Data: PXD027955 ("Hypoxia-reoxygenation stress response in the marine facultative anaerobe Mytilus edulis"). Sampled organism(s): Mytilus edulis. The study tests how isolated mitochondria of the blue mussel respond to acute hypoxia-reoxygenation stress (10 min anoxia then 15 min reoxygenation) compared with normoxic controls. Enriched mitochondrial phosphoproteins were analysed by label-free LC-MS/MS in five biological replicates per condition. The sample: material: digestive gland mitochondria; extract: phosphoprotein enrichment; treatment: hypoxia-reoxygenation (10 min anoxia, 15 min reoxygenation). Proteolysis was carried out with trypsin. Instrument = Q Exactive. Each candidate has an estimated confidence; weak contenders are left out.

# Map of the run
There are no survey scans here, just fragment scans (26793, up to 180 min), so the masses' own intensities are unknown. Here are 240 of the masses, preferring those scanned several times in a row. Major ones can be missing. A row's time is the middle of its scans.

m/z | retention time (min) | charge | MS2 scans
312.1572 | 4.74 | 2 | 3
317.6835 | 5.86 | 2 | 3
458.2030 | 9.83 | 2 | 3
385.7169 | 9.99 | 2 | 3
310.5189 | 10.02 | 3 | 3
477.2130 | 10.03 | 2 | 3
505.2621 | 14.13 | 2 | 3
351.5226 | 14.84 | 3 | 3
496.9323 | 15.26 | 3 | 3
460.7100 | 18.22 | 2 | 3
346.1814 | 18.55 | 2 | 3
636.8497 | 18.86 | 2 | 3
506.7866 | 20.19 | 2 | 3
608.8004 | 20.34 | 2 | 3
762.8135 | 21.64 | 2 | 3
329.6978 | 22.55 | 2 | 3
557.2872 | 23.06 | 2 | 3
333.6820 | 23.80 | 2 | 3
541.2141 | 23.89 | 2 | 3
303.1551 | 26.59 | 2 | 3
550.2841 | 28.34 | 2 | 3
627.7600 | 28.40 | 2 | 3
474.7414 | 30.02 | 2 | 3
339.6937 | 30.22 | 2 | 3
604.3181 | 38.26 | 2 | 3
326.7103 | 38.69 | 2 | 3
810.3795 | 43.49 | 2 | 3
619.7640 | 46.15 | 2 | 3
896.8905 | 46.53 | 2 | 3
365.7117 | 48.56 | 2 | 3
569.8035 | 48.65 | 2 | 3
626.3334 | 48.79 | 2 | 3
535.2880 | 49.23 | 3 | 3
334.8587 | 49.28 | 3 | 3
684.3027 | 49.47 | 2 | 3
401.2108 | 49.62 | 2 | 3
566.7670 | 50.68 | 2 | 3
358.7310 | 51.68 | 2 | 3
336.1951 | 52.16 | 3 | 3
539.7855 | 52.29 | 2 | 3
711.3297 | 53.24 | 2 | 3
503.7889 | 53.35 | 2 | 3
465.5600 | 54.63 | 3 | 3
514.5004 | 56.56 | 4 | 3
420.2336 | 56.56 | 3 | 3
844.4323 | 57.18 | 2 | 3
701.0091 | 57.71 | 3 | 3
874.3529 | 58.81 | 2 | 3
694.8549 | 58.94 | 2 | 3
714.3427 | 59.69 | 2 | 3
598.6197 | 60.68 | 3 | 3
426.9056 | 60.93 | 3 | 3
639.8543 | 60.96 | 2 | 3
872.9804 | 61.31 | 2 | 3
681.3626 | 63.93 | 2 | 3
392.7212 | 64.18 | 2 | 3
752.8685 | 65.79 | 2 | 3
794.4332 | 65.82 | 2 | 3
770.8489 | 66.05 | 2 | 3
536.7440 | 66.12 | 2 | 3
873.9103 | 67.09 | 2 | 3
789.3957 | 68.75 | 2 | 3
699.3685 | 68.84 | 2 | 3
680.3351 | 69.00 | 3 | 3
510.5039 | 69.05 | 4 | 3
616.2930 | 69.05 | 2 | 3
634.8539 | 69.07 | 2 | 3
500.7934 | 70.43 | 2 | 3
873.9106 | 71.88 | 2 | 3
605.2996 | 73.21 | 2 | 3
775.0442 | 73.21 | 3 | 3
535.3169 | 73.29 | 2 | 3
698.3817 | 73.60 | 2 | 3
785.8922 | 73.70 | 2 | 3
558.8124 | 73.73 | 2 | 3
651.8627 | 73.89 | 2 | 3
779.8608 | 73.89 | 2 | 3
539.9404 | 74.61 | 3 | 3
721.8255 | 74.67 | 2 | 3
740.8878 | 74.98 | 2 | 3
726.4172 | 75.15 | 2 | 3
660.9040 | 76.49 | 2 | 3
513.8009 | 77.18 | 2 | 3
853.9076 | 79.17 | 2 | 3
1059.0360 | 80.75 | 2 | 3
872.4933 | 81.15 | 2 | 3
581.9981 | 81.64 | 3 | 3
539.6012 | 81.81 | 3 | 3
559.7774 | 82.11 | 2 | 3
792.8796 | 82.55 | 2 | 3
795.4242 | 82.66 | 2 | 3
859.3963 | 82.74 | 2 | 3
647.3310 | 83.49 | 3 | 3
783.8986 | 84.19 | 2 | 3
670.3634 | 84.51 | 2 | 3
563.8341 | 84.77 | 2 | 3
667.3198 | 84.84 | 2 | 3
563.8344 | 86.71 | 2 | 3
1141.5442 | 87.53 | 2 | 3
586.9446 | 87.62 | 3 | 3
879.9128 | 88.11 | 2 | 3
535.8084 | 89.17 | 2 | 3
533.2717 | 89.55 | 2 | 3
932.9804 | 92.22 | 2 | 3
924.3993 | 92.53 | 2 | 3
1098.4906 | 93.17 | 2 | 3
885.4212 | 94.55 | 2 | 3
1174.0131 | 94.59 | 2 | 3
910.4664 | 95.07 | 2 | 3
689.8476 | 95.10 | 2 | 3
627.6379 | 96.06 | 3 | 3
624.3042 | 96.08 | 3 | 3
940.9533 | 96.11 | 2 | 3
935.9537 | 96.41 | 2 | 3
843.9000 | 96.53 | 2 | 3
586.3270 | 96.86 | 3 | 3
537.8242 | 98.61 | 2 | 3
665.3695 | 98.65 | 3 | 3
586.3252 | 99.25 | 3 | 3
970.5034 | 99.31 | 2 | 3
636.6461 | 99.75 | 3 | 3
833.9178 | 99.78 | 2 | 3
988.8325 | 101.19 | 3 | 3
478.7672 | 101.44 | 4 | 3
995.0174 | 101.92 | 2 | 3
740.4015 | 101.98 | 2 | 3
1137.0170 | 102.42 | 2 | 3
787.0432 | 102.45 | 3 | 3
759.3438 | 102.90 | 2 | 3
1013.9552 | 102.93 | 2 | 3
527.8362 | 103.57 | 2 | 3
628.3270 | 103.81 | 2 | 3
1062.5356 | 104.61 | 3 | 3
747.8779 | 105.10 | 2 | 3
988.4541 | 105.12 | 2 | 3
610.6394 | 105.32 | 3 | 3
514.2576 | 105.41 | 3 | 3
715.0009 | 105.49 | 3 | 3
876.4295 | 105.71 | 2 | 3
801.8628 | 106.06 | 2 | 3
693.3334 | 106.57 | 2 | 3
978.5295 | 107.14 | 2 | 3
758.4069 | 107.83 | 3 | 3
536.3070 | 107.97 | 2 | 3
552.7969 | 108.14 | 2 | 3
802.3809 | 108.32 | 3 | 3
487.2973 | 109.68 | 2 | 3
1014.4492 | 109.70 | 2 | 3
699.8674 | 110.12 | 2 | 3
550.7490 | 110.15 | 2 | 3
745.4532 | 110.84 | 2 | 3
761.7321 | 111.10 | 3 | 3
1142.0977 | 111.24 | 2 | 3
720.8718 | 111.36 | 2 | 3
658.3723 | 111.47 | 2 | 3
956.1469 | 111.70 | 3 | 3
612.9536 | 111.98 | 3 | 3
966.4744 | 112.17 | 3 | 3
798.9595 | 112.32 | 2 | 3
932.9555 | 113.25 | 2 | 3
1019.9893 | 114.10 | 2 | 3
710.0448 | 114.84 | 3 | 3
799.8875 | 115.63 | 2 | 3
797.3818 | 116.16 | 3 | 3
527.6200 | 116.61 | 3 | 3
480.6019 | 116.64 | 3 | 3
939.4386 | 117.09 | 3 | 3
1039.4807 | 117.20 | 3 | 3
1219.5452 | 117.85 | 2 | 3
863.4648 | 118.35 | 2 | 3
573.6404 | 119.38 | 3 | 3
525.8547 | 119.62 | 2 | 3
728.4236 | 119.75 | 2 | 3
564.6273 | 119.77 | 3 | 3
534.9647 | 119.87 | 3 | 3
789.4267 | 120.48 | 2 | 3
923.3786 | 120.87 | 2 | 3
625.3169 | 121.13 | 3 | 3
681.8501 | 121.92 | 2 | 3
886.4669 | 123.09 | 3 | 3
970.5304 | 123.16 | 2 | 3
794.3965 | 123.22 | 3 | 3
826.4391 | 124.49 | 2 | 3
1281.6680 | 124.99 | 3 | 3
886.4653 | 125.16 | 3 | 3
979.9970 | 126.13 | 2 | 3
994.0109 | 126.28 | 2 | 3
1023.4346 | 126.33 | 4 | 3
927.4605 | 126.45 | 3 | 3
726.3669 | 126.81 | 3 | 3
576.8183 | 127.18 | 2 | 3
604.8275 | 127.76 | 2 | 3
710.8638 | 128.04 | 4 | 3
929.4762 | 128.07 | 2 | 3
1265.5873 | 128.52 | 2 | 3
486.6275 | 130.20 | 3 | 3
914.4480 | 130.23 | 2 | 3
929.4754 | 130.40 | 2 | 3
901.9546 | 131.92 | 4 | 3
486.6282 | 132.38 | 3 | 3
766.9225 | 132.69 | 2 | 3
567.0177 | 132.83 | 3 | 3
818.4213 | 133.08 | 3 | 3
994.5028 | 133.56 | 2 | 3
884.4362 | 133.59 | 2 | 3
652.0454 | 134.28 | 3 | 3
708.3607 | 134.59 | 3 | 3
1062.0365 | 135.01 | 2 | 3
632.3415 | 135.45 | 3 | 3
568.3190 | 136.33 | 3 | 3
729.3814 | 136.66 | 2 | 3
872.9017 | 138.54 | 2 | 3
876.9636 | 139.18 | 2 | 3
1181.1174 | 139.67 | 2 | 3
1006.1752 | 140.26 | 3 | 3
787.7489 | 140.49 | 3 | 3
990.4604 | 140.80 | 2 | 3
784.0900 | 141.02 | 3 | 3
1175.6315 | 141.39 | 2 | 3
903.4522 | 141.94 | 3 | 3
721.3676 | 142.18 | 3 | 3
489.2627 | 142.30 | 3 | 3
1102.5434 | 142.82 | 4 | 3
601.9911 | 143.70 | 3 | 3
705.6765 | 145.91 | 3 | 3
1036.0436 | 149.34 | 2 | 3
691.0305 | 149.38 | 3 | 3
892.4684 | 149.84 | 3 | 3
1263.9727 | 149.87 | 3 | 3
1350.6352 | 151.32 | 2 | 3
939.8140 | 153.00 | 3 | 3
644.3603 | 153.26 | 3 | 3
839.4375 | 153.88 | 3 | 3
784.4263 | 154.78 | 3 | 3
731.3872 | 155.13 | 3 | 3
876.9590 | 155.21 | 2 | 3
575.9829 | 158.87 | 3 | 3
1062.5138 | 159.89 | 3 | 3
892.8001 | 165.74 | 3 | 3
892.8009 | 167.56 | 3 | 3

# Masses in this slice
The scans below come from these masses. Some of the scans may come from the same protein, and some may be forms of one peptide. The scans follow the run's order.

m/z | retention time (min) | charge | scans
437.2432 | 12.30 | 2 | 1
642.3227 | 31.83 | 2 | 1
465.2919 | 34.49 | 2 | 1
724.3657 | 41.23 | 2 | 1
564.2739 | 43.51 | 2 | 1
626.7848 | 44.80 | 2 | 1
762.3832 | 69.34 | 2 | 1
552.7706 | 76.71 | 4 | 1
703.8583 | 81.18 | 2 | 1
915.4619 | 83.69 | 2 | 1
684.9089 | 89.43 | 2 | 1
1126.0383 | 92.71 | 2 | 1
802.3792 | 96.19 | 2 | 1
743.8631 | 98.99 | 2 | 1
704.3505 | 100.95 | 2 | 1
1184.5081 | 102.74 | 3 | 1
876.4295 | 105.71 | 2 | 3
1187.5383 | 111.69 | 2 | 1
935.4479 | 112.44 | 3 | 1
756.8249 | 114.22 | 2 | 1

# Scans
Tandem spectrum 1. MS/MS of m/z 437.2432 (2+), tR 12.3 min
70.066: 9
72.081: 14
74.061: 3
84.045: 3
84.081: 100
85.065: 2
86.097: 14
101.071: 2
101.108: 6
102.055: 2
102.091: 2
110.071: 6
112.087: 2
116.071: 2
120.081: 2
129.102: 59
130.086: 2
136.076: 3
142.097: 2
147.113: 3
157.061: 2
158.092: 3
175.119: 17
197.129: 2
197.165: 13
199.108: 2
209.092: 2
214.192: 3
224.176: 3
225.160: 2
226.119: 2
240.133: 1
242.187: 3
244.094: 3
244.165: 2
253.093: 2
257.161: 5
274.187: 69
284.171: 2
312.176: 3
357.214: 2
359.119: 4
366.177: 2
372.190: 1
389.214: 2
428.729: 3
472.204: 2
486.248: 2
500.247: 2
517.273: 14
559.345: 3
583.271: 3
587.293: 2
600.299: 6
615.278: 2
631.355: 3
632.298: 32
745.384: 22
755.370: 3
Proposed peptide: KIDQDVR
Match confidence: 99%
From: Pyruvate dehydrogenase E1 component subunit alpha (MEDL_43508, A0A8S3THU1)
Assigned peaks: 175.119: y1, 274.187: y2, 389.214: y3, 517.273: y4, 632.298: y5, 745.384: y6, 242.187: b2, 357.214: b3, 600.299: b5, 158.092: y1-NH3, 257.161: y2-NH3, 372.190: y3-NH3, 500.247: y4-NH3, 615.278: y5-NH3, 224.176: b2-H2O, 225.160: b2-NH3, 583.271: b5-NH3, 101.108: a1, 214.192: a2, 428.729: precursor-NH3++, 244.094: internal DQ, 359.119: internal DQD, 472.204: internal IDQD, 72.081: Imm-V, 84.045: Imm-Q-NH3, 84.081: Imm-K-NH3, 86.097: Imm-L/I, 101.071: Imm-Q, 112.087: Imm-R-NH3

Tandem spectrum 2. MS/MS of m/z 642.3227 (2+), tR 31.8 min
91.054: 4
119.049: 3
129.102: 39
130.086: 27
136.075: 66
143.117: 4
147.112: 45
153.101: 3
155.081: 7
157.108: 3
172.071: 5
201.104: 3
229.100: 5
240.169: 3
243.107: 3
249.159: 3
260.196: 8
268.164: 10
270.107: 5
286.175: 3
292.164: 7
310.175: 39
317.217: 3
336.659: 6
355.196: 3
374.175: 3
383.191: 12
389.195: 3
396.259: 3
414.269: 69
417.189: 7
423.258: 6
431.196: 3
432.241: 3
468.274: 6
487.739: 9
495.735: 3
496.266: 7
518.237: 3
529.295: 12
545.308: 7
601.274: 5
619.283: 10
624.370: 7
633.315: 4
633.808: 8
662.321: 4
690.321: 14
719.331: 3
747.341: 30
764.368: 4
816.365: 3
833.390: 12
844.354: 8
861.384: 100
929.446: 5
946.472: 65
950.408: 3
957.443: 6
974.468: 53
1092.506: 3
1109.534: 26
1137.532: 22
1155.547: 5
Proposed peptide: RMETTAGNLYK
Match confidence: 99%
From: Pyruvate dehydrogenase E1 component subunit alpha (MEDL_43508, A0A8S3THU1)
Assigned peaks: 147.112: y1, 310.175: y2, 423.258: y3, 417.189: b3, 518.237: b4, 619.283: b5, 690.321: b6, 747.341: b7, 374.175: b7++, 861.384: b8, 431.196: b8++, 974.468: b9, 487.739: b9++, 1137.532: b10, 129.102: y1-H2O, 130.086: y1-NH3, 292.164: y2-H2O, 1109.534: y10-H2O, 601.274: b5-H2O, 336.659: b6-H2O++, 844.354: b8-NH3, 957.443: b9-NH3, 389.195: a3, 833.390: a8, 946.472: a9, 633.315: precursor-H2O++, 633.808: precursor-NH3++, 172.071: internal GN, 243.107: internal AGN, 136.075: Imm-Y

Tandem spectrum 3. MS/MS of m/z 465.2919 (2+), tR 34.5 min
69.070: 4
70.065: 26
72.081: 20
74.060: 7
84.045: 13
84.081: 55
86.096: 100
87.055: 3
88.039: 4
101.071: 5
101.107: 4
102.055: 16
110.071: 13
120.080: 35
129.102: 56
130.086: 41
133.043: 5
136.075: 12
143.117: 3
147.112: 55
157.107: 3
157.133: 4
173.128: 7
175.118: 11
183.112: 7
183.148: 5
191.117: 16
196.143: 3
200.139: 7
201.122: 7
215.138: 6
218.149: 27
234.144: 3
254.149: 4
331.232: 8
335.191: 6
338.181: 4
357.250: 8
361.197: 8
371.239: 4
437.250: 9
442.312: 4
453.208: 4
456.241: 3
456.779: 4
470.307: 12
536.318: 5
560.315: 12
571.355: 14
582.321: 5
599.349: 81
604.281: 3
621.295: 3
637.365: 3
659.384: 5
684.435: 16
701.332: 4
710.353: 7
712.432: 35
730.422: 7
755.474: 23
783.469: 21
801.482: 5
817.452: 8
Proposed peptide: RLTVELAK
Match confidence: 99%
From: glutamate dehydrogenase [NAD(P)(+)] (MEDL_31120, A0A8S3SAR2)
Assigned peaks: 147.112: y1, 218.149: y2, 331.232: y3, 371.239: b3, 470.307: b4, 599.349: b5, 712.432: b6, 783.469: b7, 129.102: y1-H2O, 130.086: y1-NH3, 200.139: y2-H2O, 201.122: y2-NH3, 582.321: b5-NH3, 442.312: a4, 571.355: a5, 684.435: a6, 755.474: a7, 456.779: precursor-NH3++, 215.138: internal LT, 72.081: Imm-V, 74.060: Imm-T, 84.045: Imm-E-H2O, 84.081: Imm-K-NH3, 86.096: Imm-L/I, 101.107: Imm-K, 102.055: Imm-E

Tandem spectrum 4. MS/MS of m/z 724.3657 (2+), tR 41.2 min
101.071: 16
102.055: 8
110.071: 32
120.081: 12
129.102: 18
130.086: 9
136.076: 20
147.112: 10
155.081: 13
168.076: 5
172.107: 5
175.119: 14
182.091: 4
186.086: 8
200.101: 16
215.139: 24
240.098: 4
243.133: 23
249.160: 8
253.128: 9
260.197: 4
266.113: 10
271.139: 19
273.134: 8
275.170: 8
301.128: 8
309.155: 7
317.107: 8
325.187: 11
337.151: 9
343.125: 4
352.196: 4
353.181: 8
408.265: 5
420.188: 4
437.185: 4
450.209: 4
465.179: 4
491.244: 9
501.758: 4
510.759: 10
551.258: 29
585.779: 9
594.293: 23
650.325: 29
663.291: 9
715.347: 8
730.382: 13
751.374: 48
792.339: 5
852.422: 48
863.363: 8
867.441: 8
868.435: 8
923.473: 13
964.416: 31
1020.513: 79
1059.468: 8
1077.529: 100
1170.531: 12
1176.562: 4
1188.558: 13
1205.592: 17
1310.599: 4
Proposed peptide: LEQGPATTVTC[+71.0371]TR
Match confidence: 75%
Competing matches: other (25%)
From: Pyruvate dehydrogenase E1 component subunit alpha (MEDL_43508, A0A8S3THU1), if the peptide is right
Assigned peaks: 175.119: y1, 450.209: y3, 551.258: y4, 650.325: y5, 751.374: y6, 852.422: y7, 1020.513: y9, 510.759: y9++, 1077.529: y10, 1205.592: y11, 243.133: b2, 501.758: y9-H2O++, 1188.558: y11-NH3, 594.293: y11-H2O++, 353.181: b3-H2O, 215.139: a2, 155.081: internal GP, 186.086: internal QG, 101.071: Imm-Q, 102.055: Imm-E

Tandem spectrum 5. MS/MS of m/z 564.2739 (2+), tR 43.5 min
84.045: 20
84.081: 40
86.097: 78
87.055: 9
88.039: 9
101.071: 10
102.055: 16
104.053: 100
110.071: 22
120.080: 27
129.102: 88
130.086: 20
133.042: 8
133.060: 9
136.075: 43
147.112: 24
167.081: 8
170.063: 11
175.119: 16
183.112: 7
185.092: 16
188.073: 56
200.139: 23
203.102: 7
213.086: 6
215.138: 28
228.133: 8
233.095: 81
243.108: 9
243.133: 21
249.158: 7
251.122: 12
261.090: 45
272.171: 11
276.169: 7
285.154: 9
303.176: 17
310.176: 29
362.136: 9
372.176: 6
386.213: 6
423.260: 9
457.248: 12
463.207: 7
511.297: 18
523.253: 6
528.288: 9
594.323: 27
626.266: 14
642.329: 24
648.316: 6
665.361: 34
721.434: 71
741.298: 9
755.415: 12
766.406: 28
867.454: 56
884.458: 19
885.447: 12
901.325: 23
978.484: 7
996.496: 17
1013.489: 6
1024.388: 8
Against scan 2, this peptide measures about 156.10 Da lighter. Shared peaks include that scan's y1, y2 and y3. Shifted by that mass: that scan's b3 to 261.090 (b2 here), b4 to 362.136 (b3 here).
Proposed peptide: METTAGNLYK
Match confidence: 99%
From: Pyruvate dehydrogenase E1 component subunit alpha (MEDL_43508, A0A8S3THU1)
Assigned peaks: 147.112: y1, 310.176: y2, 423.260: y3, 594.323: y5, 665.361: y6, 766.406: y7, 867.454: y8, 996.496: y9, 261.090: b2, 362.136: b3, 129.102: y1-H2O, 130.086: y1-NH3, 978.484: y9-H2O, 233.095: a2, 185.092: internal TT-H2O, 200.139: internal NL-CO, 203.102: internal TT, 228.133: internal NL, 243.108: internal AGN, 285.154: internal GNL, 84.045: Imm-E-H2O, 84.081: Imm-K-NH3, 86.097: Imm-L/I, 87.055: Imm-N, 102.055: Imm-E, 104.053: Imm-M, 136.075: Imm-Y

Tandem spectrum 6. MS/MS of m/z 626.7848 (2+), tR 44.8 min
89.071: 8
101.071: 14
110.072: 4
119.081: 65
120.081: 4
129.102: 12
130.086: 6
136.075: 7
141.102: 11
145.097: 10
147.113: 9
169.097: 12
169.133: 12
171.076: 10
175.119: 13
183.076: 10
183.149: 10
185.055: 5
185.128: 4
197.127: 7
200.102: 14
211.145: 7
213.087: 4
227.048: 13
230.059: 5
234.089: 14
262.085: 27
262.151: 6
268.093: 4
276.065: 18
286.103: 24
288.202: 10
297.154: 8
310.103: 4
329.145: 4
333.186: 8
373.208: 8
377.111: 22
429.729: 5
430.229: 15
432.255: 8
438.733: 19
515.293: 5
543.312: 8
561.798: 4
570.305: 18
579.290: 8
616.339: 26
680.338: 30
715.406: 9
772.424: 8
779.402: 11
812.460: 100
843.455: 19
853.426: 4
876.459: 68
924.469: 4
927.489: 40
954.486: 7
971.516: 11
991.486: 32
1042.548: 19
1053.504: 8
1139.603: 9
Proposed peptide: TC[+57.0215]DPVTM[+15.9949]VASR
Match confidence: 99%
From: Pyruvate dehydrogenase E1 component subunit alpha (MEDL_43508, A0A8S3THU1)
Assigned peaks: 175.119: y1, 262.151: y2, 333.186: y3, 432.255: y4, 579.290: y5, 680.338: y6, 779.402: y7, 876.459: y8, 438.733: y8++, 991.486: y9, 262.085: b2, 377.111: b3, 515.293: y5-CH4SO, 616.339: y6-CH4SO, 715.406: y7-CH4SO, 812.460: y8-CH4SO, 429.729: y8-H2O++, 927.489: y9-CH4SO, 234.089: a2
Probable second peptide in the scan: IPAQATQLGPEK (2+, m/z 626.85): 147.113: y1, 211.145: b2, 373.208: y3, 430.229: y4, 543.312: y5, 843.455: y8, 971.516: y9, 1042.548: y10, 1139.603: y11

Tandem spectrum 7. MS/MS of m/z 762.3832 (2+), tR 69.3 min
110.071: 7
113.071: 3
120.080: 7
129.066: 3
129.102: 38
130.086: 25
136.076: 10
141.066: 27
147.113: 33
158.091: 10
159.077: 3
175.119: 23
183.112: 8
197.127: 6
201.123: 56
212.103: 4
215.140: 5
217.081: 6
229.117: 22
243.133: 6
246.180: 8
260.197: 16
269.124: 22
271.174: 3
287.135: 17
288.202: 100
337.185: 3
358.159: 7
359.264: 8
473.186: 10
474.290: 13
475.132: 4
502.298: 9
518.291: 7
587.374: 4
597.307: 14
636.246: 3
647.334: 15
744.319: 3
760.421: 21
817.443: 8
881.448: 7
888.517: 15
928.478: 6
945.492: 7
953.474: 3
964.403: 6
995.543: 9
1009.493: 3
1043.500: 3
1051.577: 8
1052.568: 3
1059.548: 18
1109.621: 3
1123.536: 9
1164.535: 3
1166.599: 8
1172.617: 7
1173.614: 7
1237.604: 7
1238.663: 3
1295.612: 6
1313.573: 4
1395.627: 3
Proposed peptide: DLEDYKIENGTVK
Match confidence: 99%
From: glutamate dehydrogenase [NAD(P)(+)] (MEDL_31120, A0A8S3SAR2)
Assigned peaks: 147.113: y1, 246.180: y2, 518.291: y5, 647.334: y6, 760.421: y7, 888.517: y8, 1051.577: y9, 1166.599: y10, 229.117: b2, 358.159: b3, 473.186: b4, 636.246: b5, 129.102: y1-H2O, 130.086: y1-NH3, 201.123: a2, 136.076: Imm-Y

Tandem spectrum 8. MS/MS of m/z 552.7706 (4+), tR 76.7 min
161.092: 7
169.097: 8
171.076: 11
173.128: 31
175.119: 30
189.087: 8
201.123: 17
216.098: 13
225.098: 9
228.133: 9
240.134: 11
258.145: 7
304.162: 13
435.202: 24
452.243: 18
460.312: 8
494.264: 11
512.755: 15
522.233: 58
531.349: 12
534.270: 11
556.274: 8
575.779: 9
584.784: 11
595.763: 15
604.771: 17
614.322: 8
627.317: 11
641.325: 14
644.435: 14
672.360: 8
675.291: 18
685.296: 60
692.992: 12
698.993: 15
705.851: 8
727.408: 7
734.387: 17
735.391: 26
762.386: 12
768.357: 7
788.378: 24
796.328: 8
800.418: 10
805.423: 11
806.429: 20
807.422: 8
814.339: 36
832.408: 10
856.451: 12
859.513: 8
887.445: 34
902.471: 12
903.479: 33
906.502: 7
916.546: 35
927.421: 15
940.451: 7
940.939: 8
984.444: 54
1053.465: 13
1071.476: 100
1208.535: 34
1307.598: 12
Proposed peptide: ISGASEKDIVHSGLEYSMER
Match confidence: 99%
From: glutamate dehydrogenase [NAD(P)(+)] (MEDL_31120, A0A8S3SAR2)
Assigned peaks: 175.119: y1, 304.162: y2, 435.202: y3, 522.233: y4, 685.296: y5, 814.339: y6, 927.421: y7, 984.444: y8, 1071.476: y9, 1208.535: y10, 604.771: y10++, 1307.598: y11, 768.357: y13++, 832.408: y14++, 940.451: y16++, 698.993: y19+++, 201.123: b2, 258.145: b3, 788.378: b8, 641.325: b13++, 762.386: b15++, 796.328: y6-H2O, 1053.465: y9-H2O, 595.763: y10-H2O++, 240.134: b3-H2O, 173.128: a2, 216.098: internal SGA, 225.098: internal HS
Probable second peptide in the scan: TVPASILMDR (2+, m/z 551.80): 534.270: y4, 734.387: y6, 805.423: y7, 902.471: y8

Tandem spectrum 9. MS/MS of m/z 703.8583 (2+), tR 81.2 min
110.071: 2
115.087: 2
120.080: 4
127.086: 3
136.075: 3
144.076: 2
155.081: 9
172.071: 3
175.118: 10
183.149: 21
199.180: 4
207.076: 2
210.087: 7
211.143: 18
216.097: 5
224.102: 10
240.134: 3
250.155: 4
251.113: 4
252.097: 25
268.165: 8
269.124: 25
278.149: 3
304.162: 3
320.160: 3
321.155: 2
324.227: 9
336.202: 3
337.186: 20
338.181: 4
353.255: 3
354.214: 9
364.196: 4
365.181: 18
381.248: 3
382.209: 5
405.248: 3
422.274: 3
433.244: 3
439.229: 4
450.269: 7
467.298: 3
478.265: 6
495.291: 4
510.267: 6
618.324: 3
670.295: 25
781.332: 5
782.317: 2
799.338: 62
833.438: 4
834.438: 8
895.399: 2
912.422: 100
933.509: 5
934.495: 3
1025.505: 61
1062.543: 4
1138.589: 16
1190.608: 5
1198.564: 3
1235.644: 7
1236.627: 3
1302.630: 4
Proposed peptide: NGPLLIEC[+57.0215]ATYR
Match confidence: 99%
From: Pyruvate dehydrogenase E1 component subunit alpha (MEDL_43508, A0A8S3THU1)
Assigned peaks: 175.118: y1, 338.181: y2, 439.229: y3, 510.267: y4, 670.295: y5, 799.338: y6, 912.422: y7, 1025.505: y8, 1138.589: y9, 1235.644: y10, 618.324: y10++, 172.071: b2, 269.124: b3, 382.209: b4, 495.291: b5, 321.155: y2-NH3, 781.332: y6-H2O, 782.317: y6-NH3, 895.399: y7-NH3, 251.113: b3-H2O, 252.097: b3-NH3, 364.196: b4-H2O, 365.181: b4-NH3, 478.265: b5-NH3, 144.076: a2, 354.214: a4, 467.298: a5, 127.086: internal GP-CO, 155.081: internal GP, 183.149: internal PL-CO, 211.143: internal PL, 268.165: internal GPL, 324.227: internal PLL, 381.248: internal GPLL, 136.075: Imm-Y

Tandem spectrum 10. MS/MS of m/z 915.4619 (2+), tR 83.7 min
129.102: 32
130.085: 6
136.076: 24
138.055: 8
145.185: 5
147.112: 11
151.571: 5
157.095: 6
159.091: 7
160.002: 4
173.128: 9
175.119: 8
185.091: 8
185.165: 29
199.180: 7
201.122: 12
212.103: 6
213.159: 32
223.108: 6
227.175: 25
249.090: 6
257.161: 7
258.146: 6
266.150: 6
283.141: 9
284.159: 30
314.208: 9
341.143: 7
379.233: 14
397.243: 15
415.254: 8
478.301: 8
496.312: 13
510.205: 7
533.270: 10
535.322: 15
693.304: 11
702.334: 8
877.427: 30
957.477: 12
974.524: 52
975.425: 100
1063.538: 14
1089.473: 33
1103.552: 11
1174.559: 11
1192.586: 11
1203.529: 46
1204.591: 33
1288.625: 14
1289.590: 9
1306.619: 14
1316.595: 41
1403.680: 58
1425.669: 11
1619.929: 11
Proposed peptide: IVTTVLNNPANC[+57.0215]AEWK
Match confidence: 99%
From: aspartate transaminase (MEDL_51189, A0A8S3U0D9)
Assigned peaks: 147.112: y1, 533.270: y4, 693.304: y5, 975.425: y8, 1089.473: y9, 1203.529: y10, 1316.595: y11, 213.159: b2, 314.208: b3, 415.254: b4, 129.102: y1-H2O, 130.085: y1-NH3, 397.243: b4-H2O, 496.312: b5-H2O, 185.165: a2, 283.141: internal NPA, 159.091: Imm-W

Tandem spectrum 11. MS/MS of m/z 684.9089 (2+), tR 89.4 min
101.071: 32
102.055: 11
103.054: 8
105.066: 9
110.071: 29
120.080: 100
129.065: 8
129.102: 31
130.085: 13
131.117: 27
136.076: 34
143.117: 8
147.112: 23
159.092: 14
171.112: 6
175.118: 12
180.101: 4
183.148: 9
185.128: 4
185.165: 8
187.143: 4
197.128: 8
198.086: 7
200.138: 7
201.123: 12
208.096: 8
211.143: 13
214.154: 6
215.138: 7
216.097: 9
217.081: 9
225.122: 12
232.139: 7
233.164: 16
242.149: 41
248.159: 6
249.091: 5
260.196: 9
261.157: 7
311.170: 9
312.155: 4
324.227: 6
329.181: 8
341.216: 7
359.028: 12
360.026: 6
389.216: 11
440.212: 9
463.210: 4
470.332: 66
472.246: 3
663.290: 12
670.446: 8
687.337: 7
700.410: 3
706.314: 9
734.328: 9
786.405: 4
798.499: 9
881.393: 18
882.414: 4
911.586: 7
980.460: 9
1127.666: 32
Proposed peptide: IQSEIQSLPLIK
Match confidence: 99%
From: Vitellogenin domain-containing protein (MEDL_25644, A0A8S3RR39)
Assigned peaks: 147.112: y1, 260.196: y2, 470.332: y4, 670.446: y6, 798.499: y7, 911.586: y8, 1127.666: y10, 242.149: b2, 329.181: b3, 786.405: b7, 129.102: y1-H2O, 130.085: y1-NH3, 225.122: b2-NH3, 311.170: b3-H2O, 312.155: b3-NH3, 440.212: b4-H2O, 214.154: a2, 324.227: internal LPL, 101.071: Imm-Q, 102.055: Imm-E

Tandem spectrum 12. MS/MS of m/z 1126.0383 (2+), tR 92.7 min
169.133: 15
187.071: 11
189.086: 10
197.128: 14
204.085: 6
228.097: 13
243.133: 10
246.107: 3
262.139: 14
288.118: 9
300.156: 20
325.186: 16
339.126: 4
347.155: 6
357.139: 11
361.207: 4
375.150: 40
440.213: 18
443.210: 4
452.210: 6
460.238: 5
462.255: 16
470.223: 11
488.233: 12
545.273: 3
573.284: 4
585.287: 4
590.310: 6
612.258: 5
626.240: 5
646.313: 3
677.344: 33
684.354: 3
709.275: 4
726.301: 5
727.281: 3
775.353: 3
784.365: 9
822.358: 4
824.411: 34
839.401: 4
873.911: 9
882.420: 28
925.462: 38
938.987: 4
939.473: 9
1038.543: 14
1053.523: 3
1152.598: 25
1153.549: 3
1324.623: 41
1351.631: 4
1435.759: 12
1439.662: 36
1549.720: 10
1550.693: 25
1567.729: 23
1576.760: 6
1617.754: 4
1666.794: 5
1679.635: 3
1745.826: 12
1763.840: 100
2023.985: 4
Proposed peptide: STGELPVQDGDNLTFSQTVDK
Match confidence: 99%
From: glutamate dehydrogenase [NAD(P)(+)] (MEDL_31120, A0A8S3SAR2)
Assigned peaks: 262.139: y2, 361.207: y3, 462.255: y4, 590.310: y5, 677.344: y6, 824.411: y7, 925.462: y8, 1038.543: y9, 1152.598: y10, 1324.623: y12, 1439.662: y13, 1567.729: y14, 784.365: y14++, 1666.794: y15, 1763.840: y16, 882.420: y16++, 189.086: b2, 246.107: b3, 375.150: b4, 488.233: b5, 585.287: b6, 684.354: b7, 573.284: y5-NH3, 1549.720: y14-H2O, 1550.693: y14-NH3, 775.353: y14-H2O++, 1745.826: y16-H2O, 873.911: y16-NH3++, 228.097: b3-H2O, 357.139: b4-H2O, 470.223: b5-H2O, 347.155: a4, 460.238: a5, 169.133: internal PV-CO, 187.071: internal GE, 197.128: internal PV, 243.133: internal EL, 288.118: internal TGE, 300.156: internal GEL, 325.186: internal PVQ, 440.213: internal PVQD, 612.258: internal PVQDGD

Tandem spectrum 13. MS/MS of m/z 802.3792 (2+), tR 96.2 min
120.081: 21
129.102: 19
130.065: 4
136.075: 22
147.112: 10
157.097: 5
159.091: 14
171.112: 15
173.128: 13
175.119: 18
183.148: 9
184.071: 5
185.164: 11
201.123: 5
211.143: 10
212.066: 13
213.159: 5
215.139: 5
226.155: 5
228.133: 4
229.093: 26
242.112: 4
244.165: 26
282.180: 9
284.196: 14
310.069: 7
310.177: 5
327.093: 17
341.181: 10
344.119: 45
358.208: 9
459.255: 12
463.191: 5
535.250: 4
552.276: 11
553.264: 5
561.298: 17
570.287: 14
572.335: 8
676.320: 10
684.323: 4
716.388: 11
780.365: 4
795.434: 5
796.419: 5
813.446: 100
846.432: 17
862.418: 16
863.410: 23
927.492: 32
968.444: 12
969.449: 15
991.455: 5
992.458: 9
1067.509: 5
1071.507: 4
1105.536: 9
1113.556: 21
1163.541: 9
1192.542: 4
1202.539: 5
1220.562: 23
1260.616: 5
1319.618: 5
Proposed peptide: NNDFWNPGSLTNPK
Match confidence: 99%
From: Protein sleepless (MEDL_60215, A0A8S3V218)
Assigned peaks: 147.112: y1, 244.165: y2, 358.208: y3, 459.255: y4, 572.335: y5, 716.388: y7, 813.446: y8, 927.492: y9, 1113.556: y10, 1260.616: y11, 229.093: b2, 344.119: b3, 129.102: y1-H2O, 226.155: y2-H2O, 341.181: y3-NH3, 795.434: y8-H2O, 796.419: y8-NH3, 212.066: b2-NH3, 327.093: b3-NH3, 173.128: internal SL-CO, 201.123: internal SL, 215.139: internal LT, 242.112: internal PGS, 570.287: internal PGSLTN, 120.081: Imm-F, 159.091: Imm-W

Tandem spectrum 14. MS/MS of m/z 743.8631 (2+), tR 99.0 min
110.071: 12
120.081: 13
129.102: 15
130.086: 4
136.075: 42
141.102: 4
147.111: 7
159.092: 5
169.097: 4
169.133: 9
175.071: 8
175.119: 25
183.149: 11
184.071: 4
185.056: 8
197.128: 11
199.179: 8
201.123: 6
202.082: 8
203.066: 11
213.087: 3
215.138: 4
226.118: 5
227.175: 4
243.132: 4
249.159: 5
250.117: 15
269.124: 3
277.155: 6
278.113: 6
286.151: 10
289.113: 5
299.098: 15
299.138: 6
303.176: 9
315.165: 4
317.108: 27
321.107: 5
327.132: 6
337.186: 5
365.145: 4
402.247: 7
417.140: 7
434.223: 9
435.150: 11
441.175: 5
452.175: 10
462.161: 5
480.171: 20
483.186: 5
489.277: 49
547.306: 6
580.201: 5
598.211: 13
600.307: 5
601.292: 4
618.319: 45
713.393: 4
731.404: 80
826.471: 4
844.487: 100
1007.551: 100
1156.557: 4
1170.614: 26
Proposed peptide: DSNYYLLESVQR
Match confidence: 99%
From: glutamate dehydrogenase [NAD(P)(+)] (MEDL_31120, A0A8S3SAR2)
Assigned peaks: 175.119: y1, 303.176: y2, 402.247: y3, 489.277: y4, 618.319: y5, 731.404: y6, 844.487: y7, 1007.551: y8, 1170.614: y9, 203.066: b2, 317.108: b3, 480.171: b4, 286.151: y2-NH3, 600.307: y5-H2O, 601.292: y5-NH3, 713.393: y6-H2O, 826.471: y7-H2O, 185.056: b2-H2O, 299.098: b3-H2O, 462.161: b4-H2O, 175.071: a2, 289.113: a3, 452.175: a4, 184.071: internal SN-H2O, 199.179: internal LL-CO, 202.082: internal SN, 215.138: internal LE-CO, 227.175: internal LL, 243.132: internal LE, 249.159: internal YL-CO, 250.117: internal NY-CO, 277.155: internal YL, 278.113: internal NY, 299.138: internal YY-CO, 315.165: internal SVQ, 327.132: internal YY, 365.145: internal SNY, 441.175: internal NYY, 136.075: Imm-Y

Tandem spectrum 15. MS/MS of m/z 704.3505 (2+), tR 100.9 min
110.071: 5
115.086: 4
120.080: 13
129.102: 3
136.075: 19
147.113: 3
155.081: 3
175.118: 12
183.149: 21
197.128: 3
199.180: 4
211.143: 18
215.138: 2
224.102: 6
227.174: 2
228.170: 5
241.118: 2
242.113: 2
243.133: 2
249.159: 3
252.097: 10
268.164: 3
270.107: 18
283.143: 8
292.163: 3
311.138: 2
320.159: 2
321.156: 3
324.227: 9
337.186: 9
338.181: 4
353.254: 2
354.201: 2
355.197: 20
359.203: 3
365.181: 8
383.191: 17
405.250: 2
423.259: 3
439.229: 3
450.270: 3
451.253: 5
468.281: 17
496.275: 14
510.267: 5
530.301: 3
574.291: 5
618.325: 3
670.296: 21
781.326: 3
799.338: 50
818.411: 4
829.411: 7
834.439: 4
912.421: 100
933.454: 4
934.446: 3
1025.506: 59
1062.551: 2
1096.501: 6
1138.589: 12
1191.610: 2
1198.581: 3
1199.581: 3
Relative to scan 9, the neutral mass is about 0.98 Da heavier. The peaks in common include that scan's y3, y4, y5, y6, y7, y8, y9 and y10++. Moved by the same mass: scan 9's b3 to 270.107, b4 to 383.191, b5 to 496.275.
Proposed peptide: N[+0.9840]GPLLIEC[+57.0215]ATYR
Match confidence: 99%
From: Pyruvate dehydrogenase E1 component subunit alpha (MEDL_43508, A0A8S3THU1)
Assigned peaks: 175.118: y1, 338.181: y2, 439.229: y3, 510.267: y4, 670.296: y5, 799.338: y6, 912.421: y7, 1025.506: y8, 1138.589: y9, 618.325: y10++, 270.107: b3, 383.191: b4, 496.275: b5, 321.156: y2-NH3, 781.326: y6-H2O, 252.097: b3-H2O, 365.181: b4-H2O, 242.113: a3, 355.197: a4, 468.281: a5, 155.081: internal GP, 183.149: internal PL-CO, 199.180: internal LL-CO, 211.143: internal PL, 215.138: internal IE-CO, 227.174: internal LL, 243.133: internal IE, 268.164: internal GPL, 324.227: internal PLL, 136.075: Imm-Y

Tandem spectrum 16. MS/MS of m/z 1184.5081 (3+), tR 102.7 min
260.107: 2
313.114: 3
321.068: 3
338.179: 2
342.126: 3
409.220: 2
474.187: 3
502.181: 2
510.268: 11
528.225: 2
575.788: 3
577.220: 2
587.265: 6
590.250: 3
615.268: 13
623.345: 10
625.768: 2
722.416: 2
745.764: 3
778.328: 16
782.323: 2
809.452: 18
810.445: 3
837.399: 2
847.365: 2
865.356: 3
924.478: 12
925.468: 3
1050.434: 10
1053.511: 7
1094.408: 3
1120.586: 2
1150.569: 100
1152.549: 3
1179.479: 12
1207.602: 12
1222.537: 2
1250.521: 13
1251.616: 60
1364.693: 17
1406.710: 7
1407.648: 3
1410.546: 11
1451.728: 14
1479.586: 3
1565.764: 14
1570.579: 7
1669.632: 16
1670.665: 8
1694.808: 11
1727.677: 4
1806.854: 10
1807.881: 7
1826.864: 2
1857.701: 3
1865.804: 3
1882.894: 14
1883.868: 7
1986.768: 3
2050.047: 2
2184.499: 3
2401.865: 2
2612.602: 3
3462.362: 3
Proposed peptide: GFC[+57.0215]HLYSGQEAC[+57.0215]C[+57.0215]VGMENSITPEDSVITAYR
Match confidence: 90%
From: Pyruvate dehydrogenase E1 component subunit alpha (MEDL_43508, A0A8S3THU1)
Assigned peaks: 338.179: y2, 409.220: y3, 510.268: y4, 623.345: y5, 722.416: y6, 809.452: y7, 924.478: y8, 1053.511: y9, 1150.569: y10, 575.788: y10++, 1251.616: y11, 1364.693: y12, 1451.728: y13, 1565.764: y14, 1694.808: y15, 1882.894: y17, 502.181: b4, 615.268: b5, 778.328: b6, 865.356: b7, 1050.434: b9, 1179.479: b10, 590.250: b10++, 1250.521: b11, 625.768: b11++, 1410.546: b12, 1570.579: b13, 1669.632: b14, 1857.701: b16, 1986.768: b17, 1094.408: b19++, 847.365: b7-H2O, 474.187: a4, 260.107: internal C[+57.0215]V, 321.068: internal C[+57.0215]C[+57.0215], 342.126: internal PED, 528.225: internal PEDSV

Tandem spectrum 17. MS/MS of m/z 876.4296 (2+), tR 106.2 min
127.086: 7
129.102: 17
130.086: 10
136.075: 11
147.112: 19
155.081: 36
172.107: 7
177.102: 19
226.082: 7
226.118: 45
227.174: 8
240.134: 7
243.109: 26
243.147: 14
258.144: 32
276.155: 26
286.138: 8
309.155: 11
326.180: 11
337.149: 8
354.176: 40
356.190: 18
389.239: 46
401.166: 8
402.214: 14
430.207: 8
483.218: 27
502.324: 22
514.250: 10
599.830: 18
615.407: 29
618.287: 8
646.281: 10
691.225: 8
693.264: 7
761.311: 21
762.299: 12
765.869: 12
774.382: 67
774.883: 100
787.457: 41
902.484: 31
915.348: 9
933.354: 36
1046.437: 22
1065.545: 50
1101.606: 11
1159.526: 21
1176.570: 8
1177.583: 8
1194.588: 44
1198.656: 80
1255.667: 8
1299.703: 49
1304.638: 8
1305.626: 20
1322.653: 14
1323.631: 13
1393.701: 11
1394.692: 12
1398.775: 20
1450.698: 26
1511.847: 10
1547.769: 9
Proposed peptide: GFPGAQEYDGDLLLEK
Match confidence: 99%
From: glutamate dehydrogenase [NAD(P)(+)] (MEDL_31120, A0A8S3SAR2)
Assigned peaks: 147.112: y1, 276.155: y2, 389.239: y3, 502.324: y4, 615.407: y5, 787.457: y7, 902.484: y8, 1065.545: y9, 1194.588: y10, 1322.653: y11, 1450.698: y13, 1547.769: y14, 774.382: y14++, 430.207: b5, 129.102: y1-H2O, 130.086: y1-NH3, 258.144: y2-H2O, 1176.570: y10-H2O, 1304.638: y11-H2O, 1305.626: y11-NH3, 765.869: y14-NH3++, 177.102: a2, 402.214: a5, 127.086: internal PG-CO, 155.081: internal PG, 226.118: internal PGA, 227.174: internal LL, 286.138: internal GDL, 354.176: internal PGAQ, 401.166: internal DGDL, 483.218: internal PGAQE, 646.281: internal PGAQEY, 136.075: Imm-Y, 774.883: y14++ isotope, 1177.583: y10-H2O isotope

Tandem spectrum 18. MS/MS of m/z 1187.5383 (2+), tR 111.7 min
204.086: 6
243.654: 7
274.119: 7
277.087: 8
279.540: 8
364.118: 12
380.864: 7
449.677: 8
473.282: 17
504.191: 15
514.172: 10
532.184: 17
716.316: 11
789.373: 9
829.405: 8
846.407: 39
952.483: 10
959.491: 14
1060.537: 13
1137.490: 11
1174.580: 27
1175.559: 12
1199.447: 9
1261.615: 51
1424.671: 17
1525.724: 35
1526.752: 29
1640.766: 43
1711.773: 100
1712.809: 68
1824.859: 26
Proposed peptide: EM[+15.9949]SWIADTYSNTLGSNDINAR
Match confidence: 99%
From: glutamate dehydrogenase [NAD(P)(+)] (MEDL_31120, A0A8S3SAR2)
Assigned peaks: 473.282: y4, 789.373: y7, 846.407: y8, 959.491: y9, 1060.537: y10, 1174.580: y11, 1261.615: y12, 1424.671: y13, 1525.724: y14, 1640.766: y15, 1711.773: y16, 1824.859: y17, 277.087: b2, 364.118: b3, 532.184: b4-H2O, 716.316: b6-H2O, 274.119: internal SW

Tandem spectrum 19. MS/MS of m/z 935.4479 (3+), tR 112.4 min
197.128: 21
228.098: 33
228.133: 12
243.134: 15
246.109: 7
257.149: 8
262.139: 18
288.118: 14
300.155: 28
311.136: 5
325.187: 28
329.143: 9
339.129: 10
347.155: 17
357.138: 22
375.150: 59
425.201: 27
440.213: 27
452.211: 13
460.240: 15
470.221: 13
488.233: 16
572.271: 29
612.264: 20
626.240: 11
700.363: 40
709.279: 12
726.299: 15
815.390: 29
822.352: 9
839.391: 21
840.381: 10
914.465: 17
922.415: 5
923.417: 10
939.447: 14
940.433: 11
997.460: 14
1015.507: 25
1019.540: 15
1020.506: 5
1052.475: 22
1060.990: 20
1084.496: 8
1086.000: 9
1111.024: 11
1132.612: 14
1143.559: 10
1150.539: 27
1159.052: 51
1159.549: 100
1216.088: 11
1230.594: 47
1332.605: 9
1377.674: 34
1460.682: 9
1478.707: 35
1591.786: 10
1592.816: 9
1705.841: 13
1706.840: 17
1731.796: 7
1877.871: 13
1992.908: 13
Relative to scan 12, the neutral mass is about 553.26 Da heavier. Recurring here: that scan's b3, b4, b5 and y2. Moved by the same mass: scan 12's y3 to 914.465 (y7 here), y4 to 1015.507 (y8 here), y5 to 1143.559 (y9 here), y6 to 1230.594 (y10 here), y7 to 1377.674 (y11 here).
Proposed peptide: STGELPVQDGDNLTFSQTVDKFYDK
Match confidence: 99%
From: glutamate dehydrogenase [NAD(P)(+)] (MEDL_31120, A0A8S3SAR2)
Assigned peaks: 262.139: y2, 425.201: y3, 572.271: y4, 700.363: y5, 815.390: y6, 914.465: y7, 1015.507: y8, 1143.559: y9, 1230.594: y10, 1377.674: y11, 1478.707: y12, 1591.786: y13, 1705.841: y14, 1877.871: y16, 939.447: y16++, 1992.908: y17, 1060.990: y18++, 1159.052: y20++, 246.109: b3, 375.150: b4, 488.233: b5, 1052.475: y18-NH3++, 1150.539: y20-NH3++, 228.098: b3-H2O, 357.138: b4-H2O, 470.221: b5-H2O, 347.155: a4, 460.240: a5, 197.128: internal PV, 228.133: internal VQ, 243.134: internal EL, 288.118: internal TGE, 300.155: internal GEL, 311.136: internal FY, 325.187: internal PVQ, 440.213: internal PVQD, 612.264: internal PVQDGD, 1159.549: y20++ isotope, 1706.840: y14 isotope

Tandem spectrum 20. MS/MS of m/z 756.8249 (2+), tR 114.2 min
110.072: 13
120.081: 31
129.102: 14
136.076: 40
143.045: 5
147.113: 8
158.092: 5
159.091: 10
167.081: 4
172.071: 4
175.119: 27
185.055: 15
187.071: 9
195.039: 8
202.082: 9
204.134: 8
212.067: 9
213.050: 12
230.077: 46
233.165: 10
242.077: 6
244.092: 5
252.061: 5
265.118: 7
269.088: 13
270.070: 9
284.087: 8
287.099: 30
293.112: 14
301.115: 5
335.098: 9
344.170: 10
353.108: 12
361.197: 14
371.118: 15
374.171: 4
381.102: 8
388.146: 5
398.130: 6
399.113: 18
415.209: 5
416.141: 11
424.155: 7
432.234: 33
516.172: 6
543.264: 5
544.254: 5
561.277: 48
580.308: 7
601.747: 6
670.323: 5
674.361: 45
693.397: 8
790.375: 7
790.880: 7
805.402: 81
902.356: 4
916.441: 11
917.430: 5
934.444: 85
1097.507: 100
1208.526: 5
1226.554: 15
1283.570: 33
Proposed peptide: DNGEYEMIEAWR
Match confidence: 99%
From: glutamate dehydrogenase [NAD(P)(+)] (MEDL_31120, A0A8S3SAR2)
Assigned peaks: 175.119: y1, 361.197: y2, 432.234: y3, 561.277: y4, 674.361: y5, 805.402: y6, 934.444: y7, 1097.507: y8, 1226.554: y9, 1283.570: y10, 230.077: b2, 287.099: b3, 416.141: b4, 158.092: y1-NH3, 344.170: y2-NH3, 415.209: y3-NH3, 543.264: y4-H2O, 544.254: y4-NH3, 916.441: y7-H2O, 212.067: b2-H2O, 213.050: b2-NH3, 269.088: b3-H2O, 270.070: b3-NH3, 398.130: b4-H2O, 399.113: b4-NH3, 202.082: a2, 388.146: a4, 172.071: internal NG, 187.071: internal GE, 265.118: internal EY-CO, 293.112: internal EY, 301.115: internal NGE, 424.155: internal YEM, 136.076: Imm-Y, 159.091: Imm-W

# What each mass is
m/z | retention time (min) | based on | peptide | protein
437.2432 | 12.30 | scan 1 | KIDQDVR | Pyruvate dehydrogenase E1 component subunit alpha (A0A8S3THU1)
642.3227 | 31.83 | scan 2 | RMETTAGNLYK | Pyruvate dehydrogenase E1 component subunit alpha (A0A8S3THU1)
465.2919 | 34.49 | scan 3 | RLTVELAK | glutamate dehydrogenase [NAD(P)(+)] (A0A8S3SAR2)
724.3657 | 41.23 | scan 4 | LEQGPATTVTC[+71.0371]TR (uncertain) | Pyruvate dehydrogenase E1 component subunit alpha (A0A8S3THU1), if the peptide is right
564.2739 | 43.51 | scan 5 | METTAGNLYK | Pyruvate dehydrogenase E1 component subunit alpha (A0A8S3THU1)
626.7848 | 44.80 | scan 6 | TC[+57.0215]DPVTM[+15.9949]VASR | Pyruvate dehydrogenase E1 component subunit alpha (A0A8S3THU1)
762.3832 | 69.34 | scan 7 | DLEDYKIENGTVK | glutamate dehydrogenase [NAD(P)(+)] (A0A8S3SAR2)
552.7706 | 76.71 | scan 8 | ISGASEKDIVHSGLEYSMER | glutamate dehydrogenase [NAD(P)(+)] (A0A8S3SAR2)
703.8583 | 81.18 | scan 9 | NGPLLIEC[+57.0215]ATYR | Pyruvate dehydrogenase E1 component subunit alpha (A0A8S3THU1)
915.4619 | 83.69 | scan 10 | IVTTVLNNPANC[+57.0215]AEWK | aspartate transaminase (A0A8S3U0D9)
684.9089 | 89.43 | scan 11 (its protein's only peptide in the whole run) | IQSEIQSLPLIK | Vitellogenin domain-containing protein (A0A8S3RR39) (rests on one peptide)
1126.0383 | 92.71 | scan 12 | STGELPVQDGDNLTFSQTVDK | glutamate dehydrogenase [NAD(P)(+)] (A0A8S3SAR2)
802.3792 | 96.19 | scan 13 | NNDFWNPGSLTNPK | Protein sleepless (A0A8S3V218)
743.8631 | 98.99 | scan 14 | DSNYYLLESVQR | glutamate dehydrogenase [NAD(P)(+)] (A0A8S3SAR2)
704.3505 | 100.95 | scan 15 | N[+0.9840]GPLLIEC[+57.0215]ATYR | Pyruvate dehydrogenase E1 component subunit alpha (A0A8S3THU1)
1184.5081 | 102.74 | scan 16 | GFC[+57.0215]HLYSGQEAC[+57.0215]C[+57.0215]VGMENSITPEDSVITAYR | Pyruvate dehydrogenase E1 component subunit alpha (A0A8S3THU1)
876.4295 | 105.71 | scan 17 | GFPGAQEYDGDLLLEK | glutamate dehydrogenase [NAD(P)(+)] (A0A8S3SAR2)
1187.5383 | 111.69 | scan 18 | EM[+15.9949]SWIADTYSNTLGSNDINAR | glutamate dehydrogenase [NAD(P)(+)] (A0A8S3SAR2)
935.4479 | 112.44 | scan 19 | STGELPVQDGDNLTFSQTVDKFYDK | glutamate dehydrogenase [NAD(P)(+)] (A0A8S3SAR2)
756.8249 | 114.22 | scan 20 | DNGEYEMIEAWR | glutamate dehydrogenase [NAD(P)(+)] (A0A8S3SAR2)

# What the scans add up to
- Scans 1, 2, 5, 6, 9, 15 and 16: 6 peptides of Pyruvate dehydrogenase E1 component subunit alpha (MEDL_43508, A0A8S3THU1). These scans cover residues 68-78, 84-114, 271-282, 331-337 and 374-384 of its 384 residues. Scan 4 may belong here too.
- Scans 3, 7, 8, 12, 14, 17, 18, 19 and 20: 9 peptides of glutamate dehydrogenase [NAD(P)(+)] (MEDL_31120, A0A8S3SAR2). These scans cover residues 28-52, 101-112, 180-187, 208-228, 345-373, 459-470 and 495-514 of its 556 residues.